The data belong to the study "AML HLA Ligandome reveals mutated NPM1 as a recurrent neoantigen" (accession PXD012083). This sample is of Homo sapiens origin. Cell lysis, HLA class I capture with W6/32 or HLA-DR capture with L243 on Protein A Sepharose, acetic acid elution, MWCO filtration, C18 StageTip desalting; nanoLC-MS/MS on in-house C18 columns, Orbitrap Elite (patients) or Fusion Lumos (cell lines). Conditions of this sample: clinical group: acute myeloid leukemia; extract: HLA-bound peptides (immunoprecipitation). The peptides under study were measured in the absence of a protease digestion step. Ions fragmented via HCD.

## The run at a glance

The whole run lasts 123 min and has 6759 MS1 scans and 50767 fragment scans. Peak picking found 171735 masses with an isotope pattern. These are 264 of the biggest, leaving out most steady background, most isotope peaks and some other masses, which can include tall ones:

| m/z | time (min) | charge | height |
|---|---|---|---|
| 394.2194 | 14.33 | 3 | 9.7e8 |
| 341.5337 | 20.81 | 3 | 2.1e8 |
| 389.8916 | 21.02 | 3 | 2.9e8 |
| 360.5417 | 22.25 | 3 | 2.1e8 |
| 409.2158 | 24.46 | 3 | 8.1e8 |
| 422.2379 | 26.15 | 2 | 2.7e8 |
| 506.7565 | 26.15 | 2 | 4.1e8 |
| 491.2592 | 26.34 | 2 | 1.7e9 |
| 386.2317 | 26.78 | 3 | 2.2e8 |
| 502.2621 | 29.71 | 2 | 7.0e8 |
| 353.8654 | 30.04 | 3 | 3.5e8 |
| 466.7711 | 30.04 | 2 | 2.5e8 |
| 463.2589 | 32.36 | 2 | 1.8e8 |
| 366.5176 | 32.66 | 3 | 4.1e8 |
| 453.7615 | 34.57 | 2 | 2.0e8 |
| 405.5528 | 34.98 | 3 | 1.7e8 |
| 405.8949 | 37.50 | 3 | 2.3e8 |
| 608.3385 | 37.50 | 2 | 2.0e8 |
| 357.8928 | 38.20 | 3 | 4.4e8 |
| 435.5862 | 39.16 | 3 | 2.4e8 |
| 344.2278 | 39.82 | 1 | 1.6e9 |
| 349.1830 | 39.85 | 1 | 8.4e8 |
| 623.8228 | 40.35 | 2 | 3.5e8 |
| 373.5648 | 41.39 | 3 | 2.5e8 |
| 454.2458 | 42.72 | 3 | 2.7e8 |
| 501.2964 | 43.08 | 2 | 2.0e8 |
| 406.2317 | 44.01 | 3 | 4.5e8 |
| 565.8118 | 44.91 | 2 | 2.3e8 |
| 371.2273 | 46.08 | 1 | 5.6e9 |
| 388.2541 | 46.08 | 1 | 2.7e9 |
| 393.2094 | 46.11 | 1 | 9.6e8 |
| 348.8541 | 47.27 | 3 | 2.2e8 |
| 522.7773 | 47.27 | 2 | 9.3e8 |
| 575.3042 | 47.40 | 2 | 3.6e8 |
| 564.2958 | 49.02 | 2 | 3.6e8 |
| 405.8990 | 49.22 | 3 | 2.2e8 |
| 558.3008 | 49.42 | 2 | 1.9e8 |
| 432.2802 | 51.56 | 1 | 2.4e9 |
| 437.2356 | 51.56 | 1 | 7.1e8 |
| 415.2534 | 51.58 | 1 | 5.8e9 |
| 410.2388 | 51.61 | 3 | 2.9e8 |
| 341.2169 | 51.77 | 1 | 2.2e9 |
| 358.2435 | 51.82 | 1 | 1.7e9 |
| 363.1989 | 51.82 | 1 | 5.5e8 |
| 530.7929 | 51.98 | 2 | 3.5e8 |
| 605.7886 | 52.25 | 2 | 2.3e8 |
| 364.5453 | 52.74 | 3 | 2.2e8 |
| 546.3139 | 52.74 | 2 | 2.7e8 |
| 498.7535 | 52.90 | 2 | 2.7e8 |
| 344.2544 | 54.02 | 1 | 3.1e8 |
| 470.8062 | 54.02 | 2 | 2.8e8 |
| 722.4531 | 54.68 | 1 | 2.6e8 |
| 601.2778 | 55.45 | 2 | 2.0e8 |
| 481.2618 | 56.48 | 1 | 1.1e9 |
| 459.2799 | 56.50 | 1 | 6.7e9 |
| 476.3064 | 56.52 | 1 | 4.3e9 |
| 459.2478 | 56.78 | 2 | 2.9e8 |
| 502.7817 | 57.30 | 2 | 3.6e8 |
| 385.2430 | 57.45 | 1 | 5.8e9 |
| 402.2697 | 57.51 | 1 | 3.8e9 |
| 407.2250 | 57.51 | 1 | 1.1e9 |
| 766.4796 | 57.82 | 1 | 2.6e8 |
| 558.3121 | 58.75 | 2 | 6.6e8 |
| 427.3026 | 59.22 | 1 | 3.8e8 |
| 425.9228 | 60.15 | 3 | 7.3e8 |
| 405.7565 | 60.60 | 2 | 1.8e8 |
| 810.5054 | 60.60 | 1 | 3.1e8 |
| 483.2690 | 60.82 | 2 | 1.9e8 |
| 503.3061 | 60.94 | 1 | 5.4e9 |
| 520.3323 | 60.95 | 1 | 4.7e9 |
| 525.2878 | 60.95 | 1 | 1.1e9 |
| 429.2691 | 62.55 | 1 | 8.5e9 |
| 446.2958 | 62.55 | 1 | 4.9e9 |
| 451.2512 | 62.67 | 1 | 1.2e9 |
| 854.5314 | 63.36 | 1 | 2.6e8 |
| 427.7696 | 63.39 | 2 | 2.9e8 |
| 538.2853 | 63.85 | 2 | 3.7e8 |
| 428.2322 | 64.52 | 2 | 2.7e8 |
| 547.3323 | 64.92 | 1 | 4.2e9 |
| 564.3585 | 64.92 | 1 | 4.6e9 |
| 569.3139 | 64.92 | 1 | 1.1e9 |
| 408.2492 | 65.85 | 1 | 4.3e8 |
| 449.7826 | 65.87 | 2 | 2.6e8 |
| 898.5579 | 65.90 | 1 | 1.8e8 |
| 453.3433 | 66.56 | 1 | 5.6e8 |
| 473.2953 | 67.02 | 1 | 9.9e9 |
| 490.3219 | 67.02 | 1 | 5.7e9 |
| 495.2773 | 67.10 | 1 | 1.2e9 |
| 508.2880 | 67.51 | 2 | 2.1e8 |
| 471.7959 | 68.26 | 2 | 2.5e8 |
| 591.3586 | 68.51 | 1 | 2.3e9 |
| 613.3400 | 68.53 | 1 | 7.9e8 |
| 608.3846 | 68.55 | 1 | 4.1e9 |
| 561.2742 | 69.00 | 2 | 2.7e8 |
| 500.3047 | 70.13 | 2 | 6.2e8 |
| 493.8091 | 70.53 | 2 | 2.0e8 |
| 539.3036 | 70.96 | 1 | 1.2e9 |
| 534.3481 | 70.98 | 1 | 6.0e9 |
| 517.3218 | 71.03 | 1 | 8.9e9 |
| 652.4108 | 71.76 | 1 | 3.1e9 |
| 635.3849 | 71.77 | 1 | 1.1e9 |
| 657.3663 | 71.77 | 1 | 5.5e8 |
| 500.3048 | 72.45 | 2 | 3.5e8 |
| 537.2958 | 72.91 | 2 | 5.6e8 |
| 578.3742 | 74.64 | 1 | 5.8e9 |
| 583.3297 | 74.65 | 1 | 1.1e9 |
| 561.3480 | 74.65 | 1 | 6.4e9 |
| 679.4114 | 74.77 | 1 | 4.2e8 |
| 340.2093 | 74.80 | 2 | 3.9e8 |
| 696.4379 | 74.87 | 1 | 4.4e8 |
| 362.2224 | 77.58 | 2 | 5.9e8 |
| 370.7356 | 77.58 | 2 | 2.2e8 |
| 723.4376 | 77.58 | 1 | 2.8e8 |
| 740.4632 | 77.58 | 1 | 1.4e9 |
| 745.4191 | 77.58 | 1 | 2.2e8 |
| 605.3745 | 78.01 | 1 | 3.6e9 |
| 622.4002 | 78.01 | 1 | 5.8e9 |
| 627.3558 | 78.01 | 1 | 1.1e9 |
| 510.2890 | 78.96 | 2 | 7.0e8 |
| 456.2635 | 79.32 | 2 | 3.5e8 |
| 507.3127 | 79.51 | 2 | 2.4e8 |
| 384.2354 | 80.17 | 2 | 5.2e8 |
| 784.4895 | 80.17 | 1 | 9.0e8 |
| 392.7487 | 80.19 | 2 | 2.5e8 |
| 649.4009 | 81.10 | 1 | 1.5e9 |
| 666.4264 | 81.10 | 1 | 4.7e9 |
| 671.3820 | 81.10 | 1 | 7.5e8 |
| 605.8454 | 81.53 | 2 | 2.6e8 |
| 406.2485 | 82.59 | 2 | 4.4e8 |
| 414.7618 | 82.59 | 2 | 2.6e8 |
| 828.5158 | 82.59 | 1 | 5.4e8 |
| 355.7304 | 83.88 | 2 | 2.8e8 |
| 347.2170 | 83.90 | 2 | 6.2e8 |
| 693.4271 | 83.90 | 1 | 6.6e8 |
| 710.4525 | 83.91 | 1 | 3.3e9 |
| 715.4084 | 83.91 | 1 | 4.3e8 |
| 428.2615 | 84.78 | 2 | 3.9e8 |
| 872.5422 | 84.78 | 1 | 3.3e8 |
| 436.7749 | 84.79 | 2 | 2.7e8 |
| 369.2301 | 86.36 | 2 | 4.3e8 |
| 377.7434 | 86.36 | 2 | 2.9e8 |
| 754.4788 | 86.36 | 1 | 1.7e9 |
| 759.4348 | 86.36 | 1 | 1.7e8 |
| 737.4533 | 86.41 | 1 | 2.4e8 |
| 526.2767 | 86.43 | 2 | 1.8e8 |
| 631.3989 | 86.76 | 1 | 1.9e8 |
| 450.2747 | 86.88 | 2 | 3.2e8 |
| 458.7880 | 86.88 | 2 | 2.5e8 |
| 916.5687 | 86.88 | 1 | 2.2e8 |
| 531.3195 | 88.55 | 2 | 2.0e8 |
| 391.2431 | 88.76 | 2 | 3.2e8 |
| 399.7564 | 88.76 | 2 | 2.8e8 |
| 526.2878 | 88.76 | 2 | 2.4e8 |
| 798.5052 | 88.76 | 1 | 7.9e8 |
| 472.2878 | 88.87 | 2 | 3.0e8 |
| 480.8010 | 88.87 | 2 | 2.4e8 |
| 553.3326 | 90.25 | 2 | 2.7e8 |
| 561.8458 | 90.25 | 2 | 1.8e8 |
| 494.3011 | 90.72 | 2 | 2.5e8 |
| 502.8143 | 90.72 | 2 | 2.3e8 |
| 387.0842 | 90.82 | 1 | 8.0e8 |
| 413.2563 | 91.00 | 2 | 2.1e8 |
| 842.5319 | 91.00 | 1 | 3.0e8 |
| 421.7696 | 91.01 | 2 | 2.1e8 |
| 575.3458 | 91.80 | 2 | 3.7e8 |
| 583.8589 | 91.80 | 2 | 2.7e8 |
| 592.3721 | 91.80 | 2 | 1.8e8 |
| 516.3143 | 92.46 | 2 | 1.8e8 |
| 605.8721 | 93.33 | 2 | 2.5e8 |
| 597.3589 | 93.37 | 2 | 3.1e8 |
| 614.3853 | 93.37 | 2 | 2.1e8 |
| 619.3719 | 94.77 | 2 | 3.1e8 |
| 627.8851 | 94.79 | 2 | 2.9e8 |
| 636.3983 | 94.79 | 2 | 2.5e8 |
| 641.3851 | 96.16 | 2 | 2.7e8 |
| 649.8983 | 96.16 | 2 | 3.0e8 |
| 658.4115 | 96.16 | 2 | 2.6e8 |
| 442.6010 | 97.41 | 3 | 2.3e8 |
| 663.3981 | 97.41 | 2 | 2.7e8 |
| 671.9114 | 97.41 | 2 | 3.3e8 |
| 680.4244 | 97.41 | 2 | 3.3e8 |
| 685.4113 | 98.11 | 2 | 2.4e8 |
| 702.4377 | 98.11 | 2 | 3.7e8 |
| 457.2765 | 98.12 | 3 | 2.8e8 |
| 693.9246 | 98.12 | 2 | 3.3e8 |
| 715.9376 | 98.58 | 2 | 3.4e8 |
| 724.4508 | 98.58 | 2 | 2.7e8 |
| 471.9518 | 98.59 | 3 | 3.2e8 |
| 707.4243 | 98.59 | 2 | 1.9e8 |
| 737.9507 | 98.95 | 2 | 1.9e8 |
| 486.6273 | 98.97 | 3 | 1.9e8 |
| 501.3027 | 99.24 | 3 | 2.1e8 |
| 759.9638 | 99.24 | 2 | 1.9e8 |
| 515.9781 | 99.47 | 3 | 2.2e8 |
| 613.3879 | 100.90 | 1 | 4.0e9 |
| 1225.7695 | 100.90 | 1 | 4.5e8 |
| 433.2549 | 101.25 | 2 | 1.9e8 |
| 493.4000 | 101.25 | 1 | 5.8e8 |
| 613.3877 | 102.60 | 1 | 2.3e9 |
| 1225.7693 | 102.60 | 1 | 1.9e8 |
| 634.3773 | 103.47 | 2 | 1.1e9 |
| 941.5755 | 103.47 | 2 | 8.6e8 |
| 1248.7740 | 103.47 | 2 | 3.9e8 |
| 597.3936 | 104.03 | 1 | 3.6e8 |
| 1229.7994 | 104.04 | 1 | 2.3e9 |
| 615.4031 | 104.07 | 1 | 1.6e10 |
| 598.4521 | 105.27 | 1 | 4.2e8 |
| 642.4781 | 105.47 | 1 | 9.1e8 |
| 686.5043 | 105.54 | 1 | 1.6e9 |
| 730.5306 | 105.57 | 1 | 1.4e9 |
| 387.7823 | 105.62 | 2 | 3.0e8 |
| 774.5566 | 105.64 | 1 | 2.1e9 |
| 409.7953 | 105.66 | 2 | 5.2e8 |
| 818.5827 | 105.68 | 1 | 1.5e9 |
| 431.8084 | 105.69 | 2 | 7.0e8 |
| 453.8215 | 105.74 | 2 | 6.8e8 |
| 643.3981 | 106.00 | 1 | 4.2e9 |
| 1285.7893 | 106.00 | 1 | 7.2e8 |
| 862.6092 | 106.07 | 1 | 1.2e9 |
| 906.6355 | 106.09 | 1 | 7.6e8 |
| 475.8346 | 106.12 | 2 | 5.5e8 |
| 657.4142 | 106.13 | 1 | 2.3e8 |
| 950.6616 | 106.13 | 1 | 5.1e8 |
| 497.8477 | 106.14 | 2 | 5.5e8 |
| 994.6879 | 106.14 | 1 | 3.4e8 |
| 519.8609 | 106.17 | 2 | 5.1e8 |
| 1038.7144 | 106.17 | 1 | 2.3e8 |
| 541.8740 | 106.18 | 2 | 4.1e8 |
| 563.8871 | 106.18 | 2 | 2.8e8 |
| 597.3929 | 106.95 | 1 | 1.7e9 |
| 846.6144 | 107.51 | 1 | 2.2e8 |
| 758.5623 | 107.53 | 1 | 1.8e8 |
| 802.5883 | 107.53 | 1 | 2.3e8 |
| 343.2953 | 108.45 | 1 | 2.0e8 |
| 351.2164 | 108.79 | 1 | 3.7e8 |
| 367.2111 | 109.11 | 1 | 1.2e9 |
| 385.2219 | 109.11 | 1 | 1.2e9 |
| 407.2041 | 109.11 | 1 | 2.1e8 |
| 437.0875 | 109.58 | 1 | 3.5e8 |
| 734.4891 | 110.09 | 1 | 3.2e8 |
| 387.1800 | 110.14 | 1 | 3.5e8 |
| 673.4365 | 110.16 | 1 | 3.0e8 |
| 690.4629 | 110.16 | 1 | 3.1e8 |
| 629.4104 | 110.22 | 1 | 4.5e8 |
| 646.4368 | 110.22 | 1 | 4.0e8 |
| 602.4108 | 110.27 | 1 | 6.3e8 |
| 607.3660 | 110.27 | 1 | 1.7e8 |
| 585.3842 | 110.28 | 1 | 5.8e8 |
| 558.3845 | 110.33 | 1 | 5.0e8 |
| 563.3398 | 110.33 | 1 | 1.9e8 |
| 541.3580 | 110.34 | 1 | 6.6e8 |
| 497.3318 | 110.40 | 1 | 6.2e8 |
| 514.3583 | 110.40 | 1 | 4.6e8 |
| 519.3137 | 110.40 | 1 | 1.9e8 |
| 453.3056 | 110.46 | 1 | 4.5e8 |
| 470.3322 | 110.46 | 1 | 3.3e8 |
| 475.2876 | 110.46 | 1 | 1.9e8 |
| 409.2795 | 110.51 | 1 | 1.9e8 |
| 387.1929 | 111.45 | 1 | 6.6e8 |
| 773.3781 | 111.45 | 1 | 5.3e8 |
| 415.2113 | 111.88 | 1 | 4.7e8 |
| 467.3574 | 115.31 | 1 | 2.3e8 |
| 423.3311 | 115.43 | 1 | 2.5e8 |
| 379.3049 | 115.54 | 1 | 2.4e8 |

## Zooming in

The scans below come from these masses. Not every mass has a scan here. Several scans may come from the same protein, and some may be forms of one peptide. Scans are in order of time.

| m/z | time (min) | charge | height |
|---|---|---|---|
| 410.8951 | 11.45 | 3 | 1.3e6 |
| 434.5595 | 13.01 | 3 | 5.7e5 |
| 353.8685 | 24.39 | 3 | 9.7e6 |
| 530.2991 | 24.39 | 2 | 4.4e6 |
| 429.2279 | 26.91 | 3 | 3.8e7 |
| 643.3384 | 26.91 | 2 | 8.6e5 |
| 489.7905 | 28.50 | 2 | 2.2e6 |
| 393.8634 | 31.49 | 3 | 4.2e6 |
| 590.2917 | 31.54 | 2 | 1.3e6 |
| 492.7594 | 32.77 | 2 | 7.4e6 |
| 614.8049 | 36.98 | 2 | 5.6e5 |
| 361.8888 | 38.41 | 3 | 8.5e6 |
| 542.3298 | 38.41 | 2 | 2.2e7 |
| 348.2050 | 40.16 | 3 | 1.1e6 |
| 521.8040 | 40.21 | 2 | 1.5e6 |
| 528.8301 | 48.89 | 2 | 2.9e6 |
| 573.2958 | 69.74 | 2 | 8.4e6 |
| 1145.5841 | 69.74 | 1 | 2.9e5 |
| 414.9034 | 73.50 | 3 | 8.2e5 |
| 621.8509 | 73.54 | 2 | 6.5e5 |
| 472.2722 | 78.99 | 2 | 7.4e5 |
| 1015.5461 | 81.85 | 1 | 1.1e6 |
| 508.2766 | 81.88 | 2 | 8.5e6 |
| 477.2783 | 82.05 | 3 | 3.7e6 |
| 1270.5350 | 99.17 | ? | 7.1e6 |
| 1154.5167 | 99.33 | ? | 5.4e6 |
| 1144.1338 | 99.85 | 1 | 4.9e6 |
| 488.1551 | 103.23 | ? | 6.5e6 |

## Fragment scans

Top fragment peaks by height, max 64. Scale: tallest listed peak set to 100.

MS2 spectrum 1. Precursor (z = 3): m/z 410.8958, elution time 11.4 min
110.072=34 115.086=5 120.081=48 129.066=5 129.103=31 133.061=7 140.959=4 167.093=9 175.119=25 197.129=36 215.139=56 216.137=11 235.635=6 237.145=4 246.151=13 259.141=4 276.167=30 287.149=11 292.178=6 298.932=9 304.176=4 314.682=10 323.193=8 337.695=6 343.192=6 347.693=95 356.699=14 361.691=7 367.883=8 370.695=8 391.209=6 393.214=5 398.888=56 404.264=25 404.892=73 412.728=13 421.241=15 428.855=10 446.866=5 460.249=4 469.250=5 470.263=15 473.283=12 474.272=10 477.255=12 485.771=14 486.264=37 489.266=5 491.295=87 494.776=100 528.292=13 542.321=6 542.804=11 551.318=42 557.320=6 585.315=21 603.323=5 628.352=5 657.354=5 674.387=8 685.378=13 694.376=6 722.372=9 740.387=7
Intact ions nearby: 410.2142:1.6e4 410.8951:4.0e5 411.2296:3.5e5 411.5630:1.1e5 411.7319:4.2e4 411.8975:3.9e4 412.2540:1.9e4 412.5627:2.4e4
Putative IDs:
* ELFRGHSKTR	0.99
Fragment annotation: 494.78 -> y8++, 491.30 -> y4+, 404.89 -> prec-H2O+++, 215.14 -> a2+, 120.08 -> immonium F, 551.32 -> y9++, 486.26 -> y8-NH3++, 110.07 -> immonium H, 276.17 -> y2+, 404.26 -> y3+, 175.12 -> y1+, 585.32 -> b5-H2O+, 421.24 -> y7++, 485.77 -> y8-H2O++, 246.15 -> y4++, 412.73 -> y7-NH3++, 685.38 -> y6+, 528.29 -> b4-H2O+, 473.28 -> y4-H2O+, 542.80 -> y9-NH3++, 314.68 -> y5++, 474.27 -> y4-NH3+, 722.37 -> b6-H2O+, 370.70 -> b6++, 367.88 -> y9+++, 361.69 -> b6-H2O++, 740.39 -> b6+, 343.19 -> y6++, 469.25 -> b8-H2O++, 603.32 -> b5+, 628.35 -> y5+, 304.18 -> int(FR), 237.15 -> y4-H2O++, 259.14 -> y2-NH3+

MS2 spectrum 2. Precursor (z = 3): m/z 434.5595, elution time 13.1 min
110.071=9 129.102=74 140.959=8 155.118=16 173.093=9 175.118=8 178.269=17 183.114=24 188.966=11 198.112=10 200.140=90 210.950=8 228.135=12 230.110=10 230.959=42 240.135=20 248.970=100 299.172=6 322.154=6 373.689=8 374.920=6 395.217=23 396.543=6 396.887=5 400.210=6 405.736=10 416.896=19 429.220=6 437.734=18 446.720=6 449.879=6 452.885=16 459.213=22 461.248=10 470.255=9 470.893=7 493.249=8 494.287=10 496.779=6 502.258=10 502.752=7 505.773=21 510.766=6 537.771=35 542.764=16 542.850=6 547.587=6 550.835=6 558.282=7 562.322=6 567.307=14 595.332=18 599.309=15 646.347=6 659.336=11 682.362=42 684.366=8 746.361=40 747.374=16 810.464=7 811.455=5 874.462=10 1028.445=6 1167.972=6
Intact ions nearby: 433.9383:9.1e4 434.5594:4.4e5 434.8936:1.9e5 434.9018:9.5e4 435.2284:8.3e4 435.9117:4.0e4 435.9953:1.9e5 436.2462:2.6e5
Putative IDs:
* NLAEKSTVHM(+15.99)R	0.99
Fragment annotation: 200.14 -> a2+, 682.36 -> y6-CH4SO+, 746.36 -> y6+, 537.77 -> y9++, 395.22 -> y3-CH4SO+, 459.21 -> y3+, 505.77 -> y9-CH4SO++, 595.33 -> y5-CH4SO+, 437.73 -> y7++, 228.14 -> b2+, 659.34 -> y5+, 405.74 -> y7-CH4SO++, 494.29 -> y4-CH4SO+, 502.26 -> y8++, 874.46 -> y7+, 230.11 -> y3++, 198.11 -> y3-CH4SO++, 470.26 -> y8-CH4SO++, 110.07 -> immonium H, 493.25 -> y8-H2O++, 175.12 -> y1+, 373.69 -> y6++, 810.46 -> y7-CH4SO+, 558.28 -> y4+, 322.15 -> y2+, 429.22 -> y7-NH3++, 299.17 -> b3+, 396.54 -> y10+++

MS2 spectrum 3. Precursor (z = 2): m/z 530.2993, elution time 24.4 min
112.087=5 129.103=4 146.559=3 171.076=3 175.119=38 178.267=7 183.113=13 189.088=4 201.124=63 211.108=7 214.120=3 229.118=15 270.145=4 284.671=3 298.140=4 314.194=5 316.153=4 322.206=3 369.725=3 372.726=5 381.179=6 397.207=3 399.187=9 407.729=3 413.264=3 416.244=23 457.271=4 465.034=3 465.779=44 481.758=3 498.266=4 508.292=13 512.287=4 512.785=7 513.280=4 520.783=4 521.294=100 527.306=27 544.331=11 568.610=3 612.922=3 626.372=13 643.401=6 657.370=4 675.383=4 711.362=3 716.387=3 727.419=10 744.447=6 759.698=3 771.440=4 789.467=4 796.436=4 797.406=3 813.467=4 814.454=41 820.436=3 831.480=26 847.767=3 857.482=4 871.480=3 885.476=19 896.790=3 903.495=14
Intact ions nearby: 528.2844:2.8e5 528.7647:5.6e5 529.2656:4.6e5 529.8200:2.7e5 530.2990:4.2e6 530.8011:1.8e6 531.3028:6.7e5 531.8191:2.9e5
Putative IDs:
* EVSTVNVRR	0.99
Fragment annotation: 521.29 -> prec-H2O++, 201.12 -> a2+, 465.78 -> y8++, 814.45 -> y7-NH3+, 175.12 -> y1+, 527.31 -> y4-NH3+, 831.48 -> y7+, 416.24 -> y7++, 885.48 -> b8+, 229.12 -> b2+, 626.37 -> y5-NH3+, 544.33 -> y4+, 727.42 -> y6-NH3+, 399.19 -> b4-H2O+, 211.11 -> b2-H2O+, 744.45 -> y6+, 643.40 -> y5+, 112.09 -> immonium R-NH3, 372.73 -> y6++, 314.19 -> y2-NH3+, 857.48 -> a8+, 298.14 -> b3-H2O+, 813.47 -> y7-H2O+, 316.15 -> b3+, 189.09 -> int(ST), 171.08 -> int(ST-H2O), 711.36 -> b7-H2O+, 413.26 -> y3-NH3+, 407.73 -> y7-NH3++, 322.21 -> y5++, 214.12 -> int(VN)

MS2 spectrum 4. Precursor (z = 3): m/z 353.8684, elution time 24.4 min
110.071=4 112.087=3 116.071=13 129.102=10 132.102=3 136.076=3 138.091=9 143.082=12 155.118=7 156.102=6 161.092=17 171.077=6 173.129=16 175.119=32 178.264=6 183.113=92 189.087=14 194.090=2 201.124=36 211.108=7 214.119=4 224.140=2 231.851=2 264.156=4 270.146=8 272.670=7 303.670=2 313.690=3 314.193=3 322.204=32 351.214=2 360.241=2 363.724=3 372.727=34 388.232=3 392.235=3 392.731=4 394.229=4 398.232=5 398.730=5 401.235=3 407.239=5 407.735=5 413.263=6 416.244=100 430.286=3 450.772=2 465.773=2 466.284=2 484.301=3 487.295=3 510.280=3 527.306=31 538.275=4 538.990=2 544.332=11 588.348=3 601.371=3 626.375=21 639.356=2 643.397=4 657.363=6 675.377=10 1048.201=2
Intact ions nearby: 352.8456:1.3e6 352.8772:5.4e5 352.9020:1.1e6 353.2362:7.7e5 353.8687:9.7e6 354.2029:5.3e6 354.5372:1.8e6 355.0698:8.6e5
Same neutral mass as scan 3, at another charge and at about the same time. The peaks in common include scan 3's y1+, y4+, y5+, y5++, y6++, y7++ and y8++.
Putative IDs:
* EVSTVNVRR	0.99
Fragment annotation: 416.24 -> y7++, 201.12 -> a2+, 372.73 -> y6++, 175.12 -> y1+, 322.20 -> y5++, 527.31 -> y4-NH3+, 626.38 -> y5-NH3+, 161.09 -> int(ST-CO), 189.09 -> int(ST), 544.33 -> y4+, 272.67 -> y4++, 211.11 -> b2-H2O+, 171.08 -> int(ST-H2O), 413.26 -> y3-NH3+, 407.74 -> y7-NH3++, 407.24 -> y7-H2O++, 214.12 -> int(VN), 264.16 -> y4-NH3++, 643.40 -> y5+, 314.19 -> y2-NH3+, 363.72 -> y6-H2O++, 112.09 -> immonium R-NH3, 430.29 -> y3+, 313.69 -> y5-NH3++, 465.77 -> y8++

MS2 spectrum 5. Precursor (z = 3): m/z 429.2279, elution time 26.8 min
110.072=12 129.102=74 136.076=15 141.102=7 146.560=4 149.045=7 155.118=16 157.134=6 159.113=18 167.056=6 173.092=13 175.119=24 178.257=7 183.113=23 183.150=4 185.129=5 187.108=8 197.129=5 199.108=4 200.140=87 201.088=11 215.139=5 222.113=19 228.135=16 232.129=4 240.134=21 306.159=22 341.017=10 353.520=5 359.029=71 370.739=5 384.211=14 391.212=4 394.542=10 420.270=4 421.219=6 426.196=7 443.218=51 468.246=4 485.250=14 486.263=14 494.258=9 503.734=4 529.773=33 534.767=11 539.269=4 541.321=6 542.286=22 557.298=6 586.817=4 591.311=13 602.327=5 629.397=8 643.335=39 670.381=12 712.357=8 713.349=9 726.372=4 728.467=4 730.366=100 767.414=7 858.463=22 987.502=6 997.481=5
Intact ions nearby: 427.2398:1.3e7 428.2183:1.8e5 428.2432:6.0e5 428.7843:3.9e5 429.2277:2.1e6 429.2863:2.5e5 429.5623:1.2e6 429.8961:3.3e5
Compared with scan 2, the neutral mass is about 15.99 Da lighter. Shared peaks include scan 2's b2+ and y1+. Moved by the same mass, divided by the ion's charge: that scan's y2+ to 306.16, y3+ to 443.22, y3++ to 222.11, y4+ to 542.29, y6+ to 730.37.
Putative IDs:
* NLAEKSTVHMR	0.99
Fragment annotation: 730.37 -> y6+, 200.14 -> a2+, 443.22 -> y3+, 643.34 -> b6+, 529.77 -> y9++, 175.12 -> y1+, 858.46 -> y7+, 542.29 -> y4+, 306.16 -> y2+, 222.11 -> y3++, 228.14 -> b2+, 485.25 -> y8-H2O++, 173.09 -> int(AE-CO), 110.07 -> immonium H, 201.09 -> int(AE), 494.26 -> y8++, 712.36 -> y6-H2O+, 426.20 -> y3-NH3+, 157.13 -> int(LA-CO), 987.50 -> y8+, 421.22 -> y7-NH3++, 185.13 -> int(LA), 353.52 -> y9+++, 391.21 -> y10+++, 726.37 -> b7-H2O+

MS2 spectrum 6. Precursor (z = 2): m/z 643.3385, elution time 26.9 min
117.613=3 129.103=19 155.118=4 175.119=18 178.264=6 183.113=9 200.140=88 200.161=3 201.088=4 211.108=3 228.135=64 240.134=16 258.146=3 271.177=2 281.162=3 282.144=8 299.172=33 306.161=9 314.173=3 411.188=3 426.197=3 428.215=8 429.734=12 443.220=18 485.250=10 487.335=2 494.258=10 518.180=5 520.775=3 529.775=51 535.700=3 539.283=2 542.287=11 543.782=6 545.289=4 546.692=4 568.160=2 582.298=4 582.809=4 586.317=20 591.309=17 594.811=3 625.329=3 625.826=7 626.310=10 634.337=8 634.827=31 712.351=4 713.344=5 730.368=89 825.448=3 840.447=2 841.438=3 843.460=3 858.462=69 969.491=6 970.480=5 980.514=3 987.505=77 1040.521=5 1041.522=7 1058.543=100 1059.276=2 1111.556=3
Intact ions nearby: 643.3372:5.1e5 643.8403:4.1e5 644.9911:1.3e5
The same neutral mass as scan 5, in a different charge state and at about the same time. Shared peaks include scan 5's y2+, y3+, y4+, y6+, y7+, y8+, y8++ and y9++.
Putative IDs:
* NLAEKSTVHMR	0.99
Fragment annotation: 1058.54 -> y9+, 730.37 -> y6+, 200.14 -> a2+, 987.51 -> y8+, 858.46 -> y7+, 228.14 -> b2+, 529.78 -> y9++, 299.17 -> b3+, 634.83 -> prec-NH3++, 586.32 -> y10++, 175.12 -> y1+, 443.22 -> y3+, 240.13 -> int(EK-H2O), 429.73 -> y7++, 542.29 -> y4+, 626.31 -> b6-NH3+, 494.26 -> y8++, 485.25 -> y8-H2O++, 306.16 -> y2+, 428.22 -> b4+, 282.14 -> b3-NH3+, 634.34 -> prec-H2O++, 1041.52 -> y9-NH3+, 969.49 -> y8-H2O+, 970.48 -> y8-NH3+, 713.34 -> y6-NH3+, 201.09 -> int(AE), 712.35 -> y6-H2O+, 426.20 -> y3-NH3+, 281.16 -> b3-H2O+, 841.44 -> y7-NH3+, 625.33 -> b6-H2O+, 258.15 -> int(EK), 314.17 -> int(LAE), 843.46 -> b8+, 1111.56 -> b10+, 980.51 -> b9+, 211.11 -> b2-NH3+, 520.78 -> y9-H2O++, 825.45 -> b8-H2O+, 411.19 -> b4-NH3+, 539.28 -> b5-NH3+, 840.45 -> y7-H2O+, 271.18 -> a3+

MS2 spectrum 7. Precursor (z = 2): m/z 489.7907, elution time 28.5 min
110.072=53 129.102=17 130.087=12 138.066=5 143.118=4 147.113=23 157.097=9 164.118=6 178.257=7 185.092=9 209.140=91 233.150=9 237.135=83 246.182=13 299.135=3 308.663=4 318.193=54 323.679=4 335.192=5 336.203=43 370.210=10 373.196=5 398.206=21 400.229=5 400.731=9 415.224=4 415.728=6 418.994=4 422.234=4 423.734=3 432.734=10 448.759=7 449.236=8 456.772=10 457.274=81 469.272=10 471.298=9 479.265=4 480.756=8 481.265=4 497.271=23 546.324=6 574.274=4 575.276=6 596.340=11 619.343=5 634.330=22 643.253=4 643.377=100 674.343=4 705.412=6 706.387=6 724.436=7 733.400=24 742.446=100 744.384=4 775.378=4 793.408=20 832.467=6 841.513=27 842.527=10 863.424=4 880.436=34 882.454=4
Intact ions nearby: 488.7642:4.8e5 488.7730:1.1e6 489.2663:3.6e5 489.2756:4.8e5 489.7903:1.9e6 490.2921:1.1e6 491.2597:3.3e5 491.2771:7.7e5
Putative IDs:
* HVVPGSGVVK	0.99
Fragment annotation: 742.45 -> y8+, 643.38 -> y7+, 209.14 -> a2+, 237.14 -> b2+, 318.19 -> b3-H2O+, 110.07 -> immonium H, 336.20 -> b3+, 841.51 -> y9+, 733.40 -> b8+, 497.27 -> int(PGSGVV), 147.11 -> y1+, 634.33 -> b7+, 398.21 -> int(PGSGV), 129.10 -> y1-H2O+, 246.18 -> y2+, 130.09 -> y1-NH3+, 157.10 -> int(GV), 471.30 -> y5-H2O+, 724.44 -> y8-H2O+, 832.47 -> b9+, 546.32 -> y6+, 308.66 -> b7-H2O++, 299.14 -> int(PGSG)

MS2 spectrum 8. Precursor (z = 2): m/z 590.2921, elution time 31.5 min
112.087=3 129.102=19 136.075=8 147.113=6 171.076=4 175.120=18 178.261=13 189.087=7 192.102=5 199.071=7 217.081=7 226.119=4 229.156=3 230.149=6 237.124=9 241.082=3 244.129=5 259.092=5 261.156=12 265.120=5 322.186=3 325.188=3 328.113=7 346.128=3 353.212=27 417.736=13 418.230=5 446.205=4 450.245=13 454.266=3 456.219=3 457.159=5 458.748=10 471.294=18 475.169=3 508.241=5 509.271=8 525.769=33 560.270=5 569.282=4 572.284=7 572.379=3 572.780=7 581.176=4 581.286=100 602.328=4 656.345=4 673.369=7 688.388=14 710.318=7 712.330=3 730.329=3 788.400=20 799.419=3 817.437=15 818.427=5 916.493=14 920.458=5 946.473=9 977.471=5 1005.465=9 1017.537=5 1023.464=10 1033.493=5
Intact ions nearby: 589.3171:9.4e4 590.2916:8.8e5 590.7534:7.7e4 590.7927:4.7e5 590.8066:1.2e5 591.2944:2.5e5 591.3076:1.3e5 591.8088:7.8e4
Putative IDs:
* ESEEVRQFR	0.99
Fragment annotation: 581.29 -> prec-H2O++, 525.77 -> y8++, 353.21 -> y5++, 175.12 -> y1+, 817.44 -> y6-NH3+, 688.39 -> y5-NH3+, 417.74 -> y6++, 450.25 -> y3+, 1005.47 -> b8+, 946.47 -> y7-NH3+, 199.07 -> b2-H2O+, 328.11 -> b3-H2O+, 217.08 -> b2+, 189.09 -> a2+, 259.09 -> int(EE), 457.16 -> b4-H2O+, 977.47 -> a8+, 1033.49 -> y8-NH3+, 241.08 -> int(EE-H2O), 112.09 -> immonium R-NH3, 475.17 -> b4+, 322.19 -> y2+, 712.33 -> b6-H2O+, 730.33 -> b6+, 346.13 -> b3+
Probably mixed in: YTKDAMPINK (2+, m/z 590.81): 147.11 -> y1+, 261.16 -> y2+, 265.12 -> b2+, 471.29 -> y4+, 508.24 -> b4+, 673.37 -> y6+, 710.32 -> b6+, 788.40 -> y7+, 916.49 -> y8+, 920.46 -> b8+, 1017.54 -> y9+

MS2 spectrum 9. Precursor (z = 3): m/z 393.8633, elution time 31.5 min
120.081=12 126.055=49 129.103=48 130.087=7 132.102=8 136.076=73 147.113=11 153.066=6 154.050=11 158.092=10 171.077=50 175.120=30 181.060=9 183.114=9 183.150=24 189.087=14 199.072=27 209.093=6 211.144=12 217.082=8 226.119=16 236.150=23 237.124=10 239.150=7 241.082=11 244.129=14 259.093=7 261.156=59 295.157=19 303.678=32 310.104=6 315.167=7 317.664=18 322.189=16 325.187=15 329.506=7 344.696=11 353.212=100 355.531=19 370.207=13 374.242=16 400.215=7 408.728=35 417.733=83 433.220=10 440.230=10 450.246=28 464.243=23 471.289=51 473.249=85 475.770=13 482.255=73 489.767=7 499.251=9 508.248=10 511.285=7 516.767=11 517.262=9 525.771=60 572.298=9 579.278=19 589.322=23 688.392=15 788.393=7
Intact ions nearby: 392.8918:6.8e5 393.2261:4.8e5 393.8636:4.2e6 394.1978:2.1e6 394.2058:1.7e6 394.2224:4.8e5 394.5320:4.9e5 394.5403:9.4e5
Same neutral mass as scan 8, in a different charge state and at about the same time. Recurring here: that scan's b2+, y1+, y2+, y3+, y5++, y6++ and y8++.
Putative IDs:
* ESEEVRQFR	0.99
Fragment annotation: 353.21 -> y5++, 473.25 -> y7-H2O++, 417.73 -> y6++, 482.26 -> y7++, 525.77 -> y8++, 408.73 -> y6-H2O++, 303.68 -> y4++, 175.12 -> y1+, 450.25 -> y3+, 199.07 -> b2-H2O+, 589.32 -> y4-NH3+, 322.19 -> y2+, 688.39 -> y5-NH3+, 189.09 -> a2+, 120.08 -> immonium F, 344.70 -> y5-NH3++, 241.08 -> int(EE-H2O), 516.77 -> y8-H2O++, 158.09 -> y1-NH3+, 433.22 -> y3-NH3+, 517.26 -> y8-NH3++, 217.08 -> b2+, 259.09 -> int(EE)

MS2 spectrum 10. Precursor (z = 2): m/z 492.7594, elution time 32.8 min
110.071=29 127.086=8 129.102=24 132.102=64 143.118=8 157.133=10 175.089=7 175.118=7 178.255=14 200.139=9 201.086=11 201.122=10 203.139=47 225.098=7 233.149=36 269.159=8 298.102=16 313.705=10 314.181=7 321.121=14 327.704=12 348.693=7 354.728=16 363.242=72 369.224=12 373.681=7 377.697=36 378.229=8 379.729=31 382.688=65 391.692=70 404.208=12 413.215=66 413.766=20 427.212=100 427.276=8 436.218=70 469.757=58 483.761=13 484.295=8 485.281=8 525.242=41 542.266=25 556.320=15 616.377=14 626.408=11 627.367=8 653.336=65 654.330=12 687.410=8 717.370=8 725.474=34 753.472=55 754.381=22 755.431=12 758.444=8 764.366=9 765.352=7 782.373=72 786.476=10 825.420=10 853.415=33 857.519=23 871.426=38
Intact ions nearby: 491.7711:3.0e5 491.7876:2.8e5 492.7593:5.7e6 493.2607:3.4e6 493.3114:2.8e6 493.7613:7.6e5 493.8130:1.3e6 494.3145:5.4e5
Putative IDs:
* (-17.03)-QDAARKEAL	0.99
Fragment annotation: 427.21 -> b8++, 782.37 -> b7+, 391.69 -> b7++, 382.69 -> b7-H2O++, 653.34 -> b6+, 132.10 -> y1+, 203.14 -> y2+, 525.24 -> b5+, 853.42 -> b8+, 379.73 -> y7++, 754.38 -> a7+, 298.10 -> b3+, 616.38 -> y5+, 483.76 -> prec-H2O++, 201.09 -> int(EA), 825.42 -> a8+, 764.37 -> b7-H2O+, 758.44 -> y7+, 485.28 -> int(ARKE), 427.28 -> int(AARK), 687.41 -> y6+, 765.35 -> b7-NH3+

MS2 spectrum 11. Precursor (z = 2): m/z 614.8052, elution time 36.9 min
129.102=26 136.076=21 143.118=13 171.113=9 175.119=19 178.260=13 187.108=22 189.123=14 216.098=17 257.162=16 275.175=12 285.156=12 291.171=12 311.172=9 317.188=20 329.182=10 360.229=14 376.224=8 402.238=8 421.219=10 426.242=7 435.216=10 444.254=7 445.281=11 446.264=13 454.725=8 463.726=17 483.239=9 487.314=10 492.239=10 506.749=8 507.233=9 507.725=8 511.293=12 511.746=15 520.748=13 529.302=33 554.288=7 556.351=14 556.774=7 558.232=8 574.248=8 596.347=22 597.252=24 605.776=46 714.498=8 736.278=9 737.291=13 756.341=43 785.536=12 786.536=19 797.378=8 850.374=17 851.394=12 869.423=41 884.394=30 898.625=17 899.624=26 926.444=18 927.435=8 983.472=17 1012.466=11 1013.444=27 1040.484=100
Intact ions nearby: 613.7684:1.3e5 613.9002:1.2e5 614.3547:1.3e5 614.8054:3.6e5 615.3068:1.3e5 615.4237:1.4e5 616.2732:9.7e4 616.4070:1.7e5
Putative IDs:
* KGGGGGGGGGGGLGGGLG	0.90
Fragment annotation: 1040.48 -> b16+, 756.34 -> b12+, 869.42 -> b13+, 926.44 -> b14+, 983.47 -> b15+, 463.73 -> b14++, 511.75 -> b16-H2O++, 189.12 -> y2+, 520.75 -> b16++, 285.16 -> y4-H2O+, 435.22 -> b13++, 492.24 -> b15++, 171.11 -> y2-H2O+, 454.73 -> b14-H2O++

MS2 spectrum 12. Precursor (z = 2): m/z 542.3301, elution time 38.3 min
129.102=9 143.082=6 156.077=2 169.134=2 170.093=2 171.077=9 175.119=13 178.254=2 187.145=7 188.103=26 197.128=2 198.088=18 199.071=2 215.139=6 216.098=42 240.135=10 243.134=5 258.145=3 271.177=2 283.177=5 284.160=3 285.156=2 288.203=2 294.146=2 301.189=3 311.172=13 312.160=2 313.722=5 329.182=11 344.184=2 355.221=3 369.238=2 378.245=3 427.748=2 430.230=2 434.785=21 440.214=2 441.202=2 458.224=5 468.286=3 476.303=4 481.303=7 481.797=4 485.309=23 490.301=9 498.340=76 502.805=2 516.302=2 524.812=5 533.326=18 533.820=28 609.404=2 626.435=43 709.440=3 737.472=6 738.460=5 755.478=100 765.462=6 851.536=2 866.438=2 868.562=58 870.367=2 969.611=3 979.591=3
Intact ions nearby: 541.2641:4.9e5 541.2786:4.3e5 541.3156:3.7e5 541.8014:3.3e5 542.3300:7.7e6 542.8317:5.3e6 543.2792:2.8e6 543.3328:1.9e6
Putative IDs:
* NTIEKPILR	0.99
Fragment annotation: 755.48 -> y6+, 498.34 -> y4+, 868.56 -> y7+, 626.44 -> y5+, 216.10 -> b2+, 533.82 -> prec-NH3++, 188.10 -> a2+, 485.31 -> y8++, 434.79 -> y7++, 198.09 -> b2-H2O+, 533.33 -> prec-H2O++, 311.17 -> b3-H2O+, 175.12 -> y1+, 329.18 -> b3+, 240.14 -> int(EK-H2O), 187.15 -> int(TI-CO), 215.14 -> int(TI), 737.47 -> y6-H2O+, 458.22 -> b4+, 313.72 -> y5++, 243.13 -> int(IE), 476.30 -> y8-H2O++, 258.15 -> int(EK), 378.25 -> y6++, 301.19 -> a3+, 969.61 -> y8+, 288.20 -> y2+, 312.16 -> b3-NH3+, 441.20 -> b4-NH3+, 369.24 -> y6-H2O++, 197.13 -> int(TI-H2O), 440.21 -> b4-H2O+, 344.18 -> int(TIE), 851.54 -> y7-NH3+, 199.07 -> b2-NH3+, 271.18 -> y2-NH3+, 609.40 -> y5-NH3+, 430.23 -> a4+

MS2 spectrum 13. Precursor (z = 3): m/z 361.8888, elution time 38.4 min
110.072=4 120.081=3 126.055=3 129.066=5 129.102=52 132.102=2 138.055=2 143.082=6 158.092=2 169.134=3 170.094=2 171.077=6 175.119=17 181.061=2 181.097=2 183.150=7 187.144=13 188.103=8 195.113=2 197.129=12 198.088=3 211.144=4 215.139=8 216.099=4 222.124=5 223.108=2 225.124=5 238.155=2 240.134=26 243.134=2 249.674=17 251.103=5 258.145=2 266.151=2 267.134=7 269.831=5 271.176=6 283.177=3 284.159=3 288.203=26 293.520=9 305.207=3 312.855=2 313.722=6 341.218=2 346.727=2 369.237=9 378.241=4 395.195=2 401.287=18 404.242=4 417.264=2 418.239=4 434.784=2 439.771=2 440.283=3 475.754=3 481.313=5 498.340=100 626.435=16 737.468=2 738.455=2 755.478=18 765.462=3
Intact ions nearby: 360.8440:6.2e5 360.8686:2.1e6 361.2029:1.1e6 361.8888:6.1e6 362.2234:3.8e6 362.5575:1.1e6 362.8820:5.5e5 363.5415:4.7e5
Same neutral mass as scan 12, in a different charge state and at about the same time. The peaks in common include that scan's y1+, y2+, y4+, y5+, y5++, y6+, y6++ and y7++.
Putative IDs:
* NTIEKPILR	0.99
Fragment annotation: 498.34 -> y4+, 288.20 -> y2+, 240.13 -> int(EK-H2O), 401.29 -> y3+, 755.48 -> y6+, 175.12 -> y1+, 249.67 -> y4++, 626.44 -> y5+, 187.14 -> int(TI-CO), 197.13 -> int(TI-H2O), 369.24 -> y6-H2O++, 188.10 -> a2+, 215.14 -> int(TI), 183.15 -> int(PI-CO), 271.18 -> y2-NH3+, 313.72 -> y5++, 225.12 -> int(IE-H2O), 481.31 -> y4-NH3+, 211.14 -> int(PI), 378.24 -> y6++, 216.10 -> b2+, 198.09 -> b2-H2O+, 305.21 -> y5-NH3++, 737.47 -> y6-H2O+, 738.46 -> y6-NH3+, 158.09 -> y1-NH3+, 243.13 -> int(IE), 434.78 -> y7++, 258.15 -> int(EK)

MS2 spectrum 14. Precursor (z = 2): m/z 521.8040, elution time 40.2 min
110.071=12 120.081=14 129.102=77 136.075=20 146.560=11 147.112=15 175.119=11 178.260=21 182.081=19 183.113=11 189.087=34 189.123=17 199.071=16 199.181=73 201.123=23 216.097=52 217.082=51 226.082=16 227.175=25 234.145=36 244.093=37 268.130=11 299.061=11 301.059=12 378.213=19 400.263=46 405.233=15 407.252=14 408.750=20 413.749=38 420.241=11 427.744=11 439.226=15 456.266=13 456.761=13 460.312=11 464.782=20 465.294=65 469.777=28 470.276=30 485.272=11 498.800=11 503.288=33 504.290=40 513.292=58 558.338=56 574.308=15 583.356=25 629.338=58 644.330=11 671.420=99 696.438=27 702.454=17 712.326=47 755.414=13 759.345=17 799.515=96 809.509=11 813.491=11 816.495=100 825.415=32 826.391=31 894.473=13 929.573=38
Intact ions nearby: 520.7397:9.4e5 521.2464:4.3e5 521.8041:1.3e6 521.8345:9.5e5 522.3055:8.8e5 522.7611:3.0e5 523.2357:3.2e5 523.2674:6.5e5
Putative IDs:
* NEKIRNVGL	0.99
Fragment annotation: 671.42 -> y6+, 799.52 -> y7+, 513.29 -> prec-NH3++, 558.34 -> y5+, 216.10 -> a2+, 400.26 -> y7++, 244.09 -> b2+, 464.78 -> y8++, 378.21 -> b6++, 189.12 -> y2+, 226.08 -> b2-H2O+, 456.27 -> y8-NH3++, 755.41 -> b6+, 894.47 -> b8-NH3+, 427.74 -> b7++, 485.27 -> b4+

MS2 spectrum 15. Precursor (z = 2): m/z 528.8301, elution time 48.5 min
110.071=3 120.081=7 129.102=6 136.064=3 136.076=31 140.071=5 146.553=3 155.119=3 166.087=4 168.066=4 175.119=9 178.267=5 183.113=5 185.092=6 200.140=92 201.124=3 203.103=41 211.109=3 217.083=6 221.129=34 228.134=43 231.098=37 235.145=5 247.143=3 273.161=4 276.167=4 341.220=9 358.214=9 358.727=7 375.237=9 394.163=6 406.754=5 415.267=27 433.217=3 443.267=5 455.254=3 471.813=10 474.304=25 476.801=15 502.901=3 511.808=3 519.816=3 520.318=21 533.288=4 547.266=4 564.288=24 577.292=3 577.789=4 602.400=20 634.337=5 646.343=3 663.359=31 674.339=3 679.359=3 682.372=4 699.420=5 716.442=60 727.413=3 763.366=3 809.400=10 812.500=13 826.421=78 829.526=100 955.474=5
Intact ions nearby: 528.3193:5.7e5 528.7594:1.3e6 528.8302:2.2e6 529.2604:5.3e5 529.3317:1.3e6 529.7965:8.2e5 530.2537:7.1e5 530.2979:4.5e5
Putative IDs:
* NILNKVVTR	0.99
Fragment annotation: 829.53 -> y7+, 200.14 -> a2+, 716.44 -> y6+, 228.13 -> b2+, 415.27 -> y7++, 474.30 -> y4+, 520.32 -> prec-NH3++, 602.40 -> y5+, 812.50 -> y7-NH3+, 471.81 -> y8++, 375.24 -> y3+, 358.21 -> y3-NH3+, 341.22 -> b3+, 175.12 -> y1+, 358.73 -> y6++, 183.11 -> int(VT-H2O), 699.42 -> y6-NH3+, 406.75 -> y7-NH3++, 276.17 -> y2+, 211.11 -> b2-NH3+, 201.12 -> int(VT)

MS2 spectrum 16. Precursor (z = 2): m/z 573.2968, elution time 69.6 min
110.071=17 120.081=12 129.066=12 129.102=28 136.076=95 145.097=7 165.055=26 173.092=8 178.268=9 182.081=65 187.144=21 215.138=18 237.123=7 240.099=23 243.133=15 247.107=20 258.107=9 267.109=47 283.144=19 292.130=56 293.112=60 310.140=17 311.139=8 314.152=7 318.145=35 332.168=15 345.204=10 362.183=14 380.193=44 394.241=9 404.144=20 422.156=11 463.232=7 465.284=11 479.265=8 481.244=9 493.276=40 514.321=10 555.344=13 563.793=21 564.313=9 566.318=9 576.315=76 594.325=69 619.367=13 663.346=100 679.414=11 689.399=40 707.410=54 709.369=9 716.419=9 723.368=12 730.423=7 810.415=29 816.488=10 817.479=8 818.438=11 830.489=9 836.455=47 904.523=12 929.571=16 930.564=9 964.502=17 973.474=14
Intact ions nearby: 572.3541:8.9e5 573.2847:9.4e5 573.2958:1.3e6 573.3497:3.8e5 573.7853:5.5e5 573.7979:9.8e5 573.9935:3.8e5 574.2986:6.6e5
Putative IDs:
* HEIITLEQY	0.99
Fragment annotation: 136.08 -> immonium Y, 576.32 -> b5-H2O+, 594.33 -> b5+, 182.08 -> y1+, 293.11 -> y2-NH3+, 292.13 -> y2-H2O+, 707.41 -> b6+, 267.11 -> b2+, 836.46 -> b7+, 380.19 -> b3+, 689.40 -> b6-H2O+, 493.28 -> b4+, 240.10 -> int(EQ-H2O), 187.14 -> int(IT-CO), 215.14 -> int(IT), 110.07 -> immonium H, 310.14 -> y2+, 964.50 -> b8+, 243.13 -> int(EI), 362.18 -> b3-H2O+, 679.41 -> a6+, 422.16 -> y3-NH3+, 465.28 -> a4+, 818.44 -> b7-H2O+, 345.20 -> b6-H2O++, 258.11 -> int(EQ)

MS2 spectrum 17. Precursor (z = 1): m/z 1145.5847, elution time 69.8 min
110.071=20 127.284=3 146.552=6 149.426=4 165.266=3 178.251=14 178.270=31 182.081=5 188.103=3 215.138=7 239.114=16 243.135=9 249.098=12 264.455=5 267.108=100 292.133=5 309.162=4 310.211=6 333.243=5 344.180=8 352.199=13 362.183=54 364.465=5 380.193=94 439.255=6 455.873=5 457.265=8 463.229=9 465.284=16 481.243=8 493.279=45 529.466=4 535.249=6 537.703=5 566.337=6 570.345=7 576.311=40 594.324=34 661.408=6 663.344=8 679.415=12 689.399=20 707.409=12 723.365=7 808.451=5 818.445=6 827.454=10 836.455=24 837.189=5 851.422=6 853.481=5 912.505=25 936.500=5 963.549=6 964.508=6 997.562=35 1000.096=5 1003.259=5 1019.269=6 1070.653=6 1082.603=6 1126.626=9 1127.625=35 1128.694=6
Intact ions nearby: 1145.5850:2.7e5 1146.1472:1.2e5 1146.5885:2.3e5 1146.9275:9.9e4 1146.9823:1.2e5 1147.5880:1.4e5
Same neutral mass as scan 16, in a different charge state and at about the same time. Recurring here: scan 16's b2+, b3+, b4+, b5+, b6+, b7+, b8+ and y1+.
Putative IDs:
* HEIITLEQY	0.99
Fragment annotation: 267.11 -> b2+, 380.19 -> b3+, 493.28 -> b4+, 576.31 -> b5-H2O+, 594.32 -> b5+, 836.46 -> b7+, 110.07 -> immonium H, 689.40 -> b6-H2O+, 465.28 -> a4+, 239.11 -> a2+, 352.20 -> a3+, 707.41 -> b6+, 679.42 -> a6+, 243.14 -> int(EI), 457.27 -> int(EIIT), 344.18 -> int(TLE), 215.14 -> int(IT), 964.51 -> b8+, 818.45 -> b7-H2O+, 808.45 -> a7+, 182.08 -> y1+

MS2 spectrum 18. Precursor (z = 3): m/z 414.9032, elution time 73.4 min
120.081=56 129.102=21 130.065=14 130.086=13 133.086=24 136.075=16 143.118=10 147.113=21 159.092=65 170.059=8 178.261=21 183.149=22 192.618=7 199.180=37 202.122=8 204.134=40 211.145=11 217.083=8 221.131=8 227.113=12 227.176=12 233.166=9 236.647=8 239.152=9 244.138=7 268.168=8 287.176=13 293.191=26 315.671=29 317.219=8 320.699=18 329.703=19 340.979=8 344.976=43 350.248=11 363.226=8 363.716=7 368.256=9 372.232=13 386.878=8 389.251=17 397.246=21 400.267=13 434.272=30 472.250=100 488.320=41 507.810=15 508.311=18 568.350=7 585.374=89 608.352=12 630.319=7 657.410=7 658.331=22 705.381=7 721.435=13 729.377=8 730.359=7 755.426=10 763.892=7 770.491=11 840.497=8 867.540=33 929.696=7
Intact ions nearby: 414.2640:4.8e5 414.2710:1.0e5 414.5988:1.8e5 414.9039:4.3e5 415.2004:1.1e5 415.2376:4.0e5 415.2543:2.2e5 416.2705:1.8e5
Putative IDs:
* SRLDWPVRTL	0.99
Fragment annotation: 472.25 -> b4+, 585.37 -> y5+, 159.09 -> immonium W, 488.32 -> y4+, 293.19 -> y5++, 658.33 -> b5+, 389.25 -> y3+, 227.11 -> b2-NH3+, 244.14 -> b2+, 568.35 -> y5-NH3+

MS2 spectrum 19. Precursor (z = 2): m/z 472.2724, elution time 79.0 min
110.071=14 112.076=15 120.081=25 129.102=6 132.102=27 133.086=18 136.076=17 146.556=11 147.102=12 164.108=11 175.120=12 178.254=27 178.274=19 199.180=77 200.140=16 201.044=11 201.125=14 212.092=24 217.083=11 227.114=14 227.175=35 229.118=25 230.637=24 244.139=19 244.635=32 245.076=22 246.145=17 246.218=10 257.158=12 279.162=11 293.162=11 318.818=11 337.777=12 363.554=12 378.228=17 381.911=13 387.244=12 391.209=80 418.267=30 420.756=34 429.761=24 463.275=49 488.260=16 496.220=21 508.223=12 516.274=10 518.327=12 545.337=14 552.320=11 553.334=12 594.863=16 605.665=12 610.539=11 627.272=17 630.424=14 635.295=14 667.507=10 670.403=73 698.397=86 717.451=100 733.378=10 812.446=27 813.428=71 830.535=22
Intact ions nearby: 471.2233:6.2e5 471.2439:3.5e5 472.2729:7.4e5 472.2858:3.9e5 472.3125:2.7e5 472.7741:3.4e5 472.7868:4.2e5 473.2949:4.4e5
Putative IDs:
* SRFPPLNL	0.99
Fragment annotation: 698.40 -> b6+, 391.21 -> b3+, 670.40 -> a6+, 244.64 -> b4++, 132.10 -> y1+, 812.45 -> b7+, 229.12 -> y2-NH3+, 120.08 -> immonium F, 244.14 -> b2+, 246.15 -> y2+, 488.26 -> b4+, 227.11 -> b2-NH3+, 553.33 -> y5+, 293.16 -> b5++

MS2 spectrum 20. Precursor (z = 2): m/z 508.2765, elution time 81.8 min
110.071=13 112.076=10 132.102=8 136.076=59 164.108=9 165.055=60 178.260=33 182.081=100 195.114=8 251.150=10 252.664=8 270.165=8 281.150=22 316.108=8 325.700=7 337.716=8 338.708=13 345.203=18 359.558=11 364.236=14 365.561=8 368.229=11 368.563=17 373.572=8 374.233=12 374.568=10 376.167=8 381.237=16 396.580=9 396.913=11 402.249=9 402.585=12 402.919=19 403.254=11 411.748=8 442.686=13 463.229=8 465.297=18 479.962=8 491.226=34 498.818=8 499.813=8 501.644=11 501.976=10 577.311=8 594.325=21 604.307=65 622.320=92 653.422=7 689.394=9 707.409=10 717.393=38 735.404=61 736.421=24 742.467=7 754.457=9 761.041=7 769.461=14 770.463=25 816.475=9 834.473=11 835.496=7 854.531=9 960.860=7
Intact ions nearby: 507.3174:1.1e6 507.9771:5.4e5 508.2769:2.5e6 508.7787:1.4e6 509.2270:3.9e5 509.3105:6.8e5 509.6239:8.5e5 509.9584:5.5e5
Putative IDs:
* EELHLIVY	0.90
Fragment annotation: 182.08 -> y1+, 622.32 -> b5+, 604.31 -> b5-H2O+, 735.40 -> b6+, 136.08 -> immonium Y, 717.39 -> b6-H2O+, 491.23 -> b4-H2O+, 281.15 -> y2+, 594.33 -> a5+, 364.24 -> int(LHL), 110.07 -> immonium H, 834.47 -> b7+, 251.15 -> int(LH), 707.41 -> a6+

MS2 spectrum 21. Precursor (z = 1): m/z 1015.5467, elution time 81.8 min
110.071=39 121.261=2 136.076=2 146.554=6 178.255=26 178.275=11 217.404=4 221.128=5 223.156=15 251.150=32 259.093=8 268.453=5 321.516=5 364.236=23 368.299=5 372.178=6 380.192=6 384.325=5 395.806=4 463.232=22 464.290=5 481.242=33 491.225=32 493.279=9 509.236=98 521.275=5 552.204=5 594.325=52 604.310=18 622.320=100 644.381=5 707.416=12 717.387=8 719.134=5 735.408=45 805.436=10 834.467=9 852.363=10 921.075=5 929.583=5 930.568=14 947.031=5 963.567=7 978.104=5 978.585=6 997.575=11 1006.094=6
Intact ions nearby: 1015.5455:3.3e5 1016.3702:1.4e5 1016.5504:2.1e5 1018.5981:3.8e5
Same neutral mass as scan 20, at another charge and at about the same time. The peaks in common include that scan's b5+, b6+ and b7+.
Putative IDs:
* EELHLIVY	0.99
Fragment annotation: 622.32 -> b5+, 509.24 -> b4+, 594.33 -> a5+, 735.41 -> b6+, 110.07 -> immonium H, 481.24 -> a4+, 251.15 -> int(LH), 491.23 -> b4-H2O+, 364.24 -> int(LHL), 604.31 -> b5-H2O+, 223.16 -> int(LH-CO), 834.47 -> b7+, 493.28 -> int(ELHL), 259.09 -> b2+, 717.39 -> b6-H2O+, 380.19 -> int(ELH), 372.18 -> b3+, 644.38 -> y5+, 136.08 -> immonium Y

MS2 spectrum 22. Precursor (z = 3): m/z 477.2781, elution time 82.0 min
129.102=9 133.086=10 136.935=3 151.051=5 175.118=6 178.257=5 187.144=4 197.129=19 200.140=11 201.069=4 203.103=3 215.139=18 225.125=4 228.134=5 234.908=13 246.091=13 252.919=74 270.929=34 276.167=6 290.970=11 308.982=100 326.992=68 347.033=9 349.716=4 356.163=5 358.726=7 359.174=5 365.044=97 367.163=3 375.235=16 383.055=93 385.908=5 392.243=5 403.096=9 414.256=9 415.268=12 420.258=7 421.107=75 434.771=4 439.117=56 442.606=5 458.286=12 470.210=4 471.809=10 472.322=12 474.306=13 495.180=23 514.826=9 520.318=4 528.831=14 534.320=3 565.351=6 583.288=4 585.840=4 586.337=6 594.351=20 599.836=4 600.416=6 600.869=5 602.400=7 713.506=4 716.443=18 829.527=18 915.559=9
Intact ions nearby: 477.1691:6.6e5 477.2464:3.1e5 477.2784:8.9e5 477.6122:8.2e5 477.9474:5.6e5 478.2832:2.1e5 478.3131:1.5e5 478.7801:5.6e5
Relative to scan 15, the neutral mass is about 373.17 Da heavier. Shared peaks include that scan's y3+, y4+, y5+, y6+, y6++, y7+, y7++ and y8++.
Putative IDs:
* ELMNILNKVVTR	0.99
Fragment annotation: 594.35 -> y10++, 716.44 -> y6+, 829.53 -> y7+, 215.14 -> a2+, 375.24 -> y3+, 528.83 -> y9++, 474.31 -> y4+, 415.27 -> y7++, 471.81 -> y8++, 602.40 -> y5+, 358.73 -> y6++, 276.17 -> y2+, 175.12 -> y1+, 586.34 -> y10-NH3++ 13C, 356.16 -> b3-H2O+, 520.32 -> y9-NH3++, 225.13 -> b2-H2O+, 349.72 -> y6-H2O++, 585.84 -> y10-NH3++, 583.29 -> b5-H2O+, 470.21 -> b4-H2O+

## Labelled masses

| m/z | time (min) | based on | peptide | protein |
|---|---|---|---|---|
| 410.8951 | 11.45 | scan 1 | ELFRGHSKTR | THOC3 |
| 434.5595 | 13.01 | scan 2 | NLAEKSTVHM(+15.99)R | CCZ1 |
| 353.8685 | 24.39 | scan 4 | EVSTVNVRR | PDS5B |
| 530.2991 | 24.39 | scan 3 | EVSTVNVRR | PDS5B |
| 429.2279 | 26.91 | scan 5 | NLAEKSTVHMR | CCZ1 |
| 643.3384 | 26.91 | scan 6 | NLAEKSTVHMR | CCZ1 |
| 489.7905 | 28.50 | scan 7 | HVVPGSGVVK | UMPS |
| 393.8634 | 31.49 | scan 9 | ESEEVRQFR | CAPNS1 |
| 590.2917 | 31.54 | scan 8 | ESEEVRQFR | CAPNS1 |
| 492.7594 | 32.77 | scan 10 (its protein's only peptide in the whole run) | (-17.03)-QDAARKEAL | LSM2 (rests on one peptide) |
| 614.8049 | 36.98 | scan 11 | KGGGGGGGGGGGLGGGLG | CAPNS1 |
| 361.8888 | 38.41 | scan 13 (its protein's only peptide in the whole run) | NTIEKPILR | SENP7 (rests on one peptide) |
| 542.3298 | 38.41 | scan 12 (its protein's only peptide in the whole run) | NTIEKPILR | SENP7 (rests on one peptide) |
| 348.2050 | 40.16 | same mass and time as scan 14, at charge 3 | NEKIRNVGL | CCZ1 |
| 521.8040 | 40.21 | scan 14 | NEKIRNVGL | CCZ1 |
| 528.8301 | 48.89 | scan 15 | NILNKVVTR | CAPNS1 |
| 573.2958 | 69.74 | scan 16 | HEIITLEQY | PDS5B |
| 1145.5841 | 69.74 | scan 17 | HEIITLEQY | PDS5B |
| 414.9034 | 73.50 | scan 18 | SRLDWPVRTL | THOC3 |
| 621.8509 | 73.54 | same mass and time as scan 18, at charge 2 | SRLDWPVRTL | THOC3 |
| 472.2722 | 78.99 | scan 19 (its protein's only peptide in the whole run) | SRFPPLNL | GSE1 (rests on one peptide) |
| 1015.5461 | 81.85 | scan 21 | EELHLIVY | CCZ1 |
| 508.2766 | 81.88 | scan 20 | EELHLIVY | CCZ1 |
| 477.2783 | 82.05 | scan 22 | ELMNILNKVVTR | CAPNS1 |
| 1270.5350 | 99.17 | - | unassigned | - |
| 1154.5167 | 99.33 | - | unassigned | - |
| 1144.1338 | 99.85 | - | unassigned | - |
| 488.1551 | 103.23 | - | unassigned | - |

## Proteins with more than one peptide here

- Scans 1 and 18: 2 peptides of THO complex subunit 3 (THOC3, Q96J01). These scans cover residues 40-49 and 263-272 of its 351 residues.
- Scans 2, 5, 6, 14, 20 and 21: 3 peptides of Vacuolar fusion protein CCZ1 homolog (CCZ1, P86791). These scans cover residues 56-64, 310-317 and 385-395 of its 482 residues.
- Scans 3, 4, 16 and 17: 2 peptides of Sister chromatid cohesion protein PDS5 homolog B (PDS5B, Q9NTI5). These scans cover residues 896-904 and 1431-1439 of its 1447 residues.
- Scans 8, 9, 11, 15 and 22: 4 peptides of Calpain small subunit 1 (CAPNS1, P04632). These scans cover residues 9-26, 94-102 and 119-130 of its 268 residues.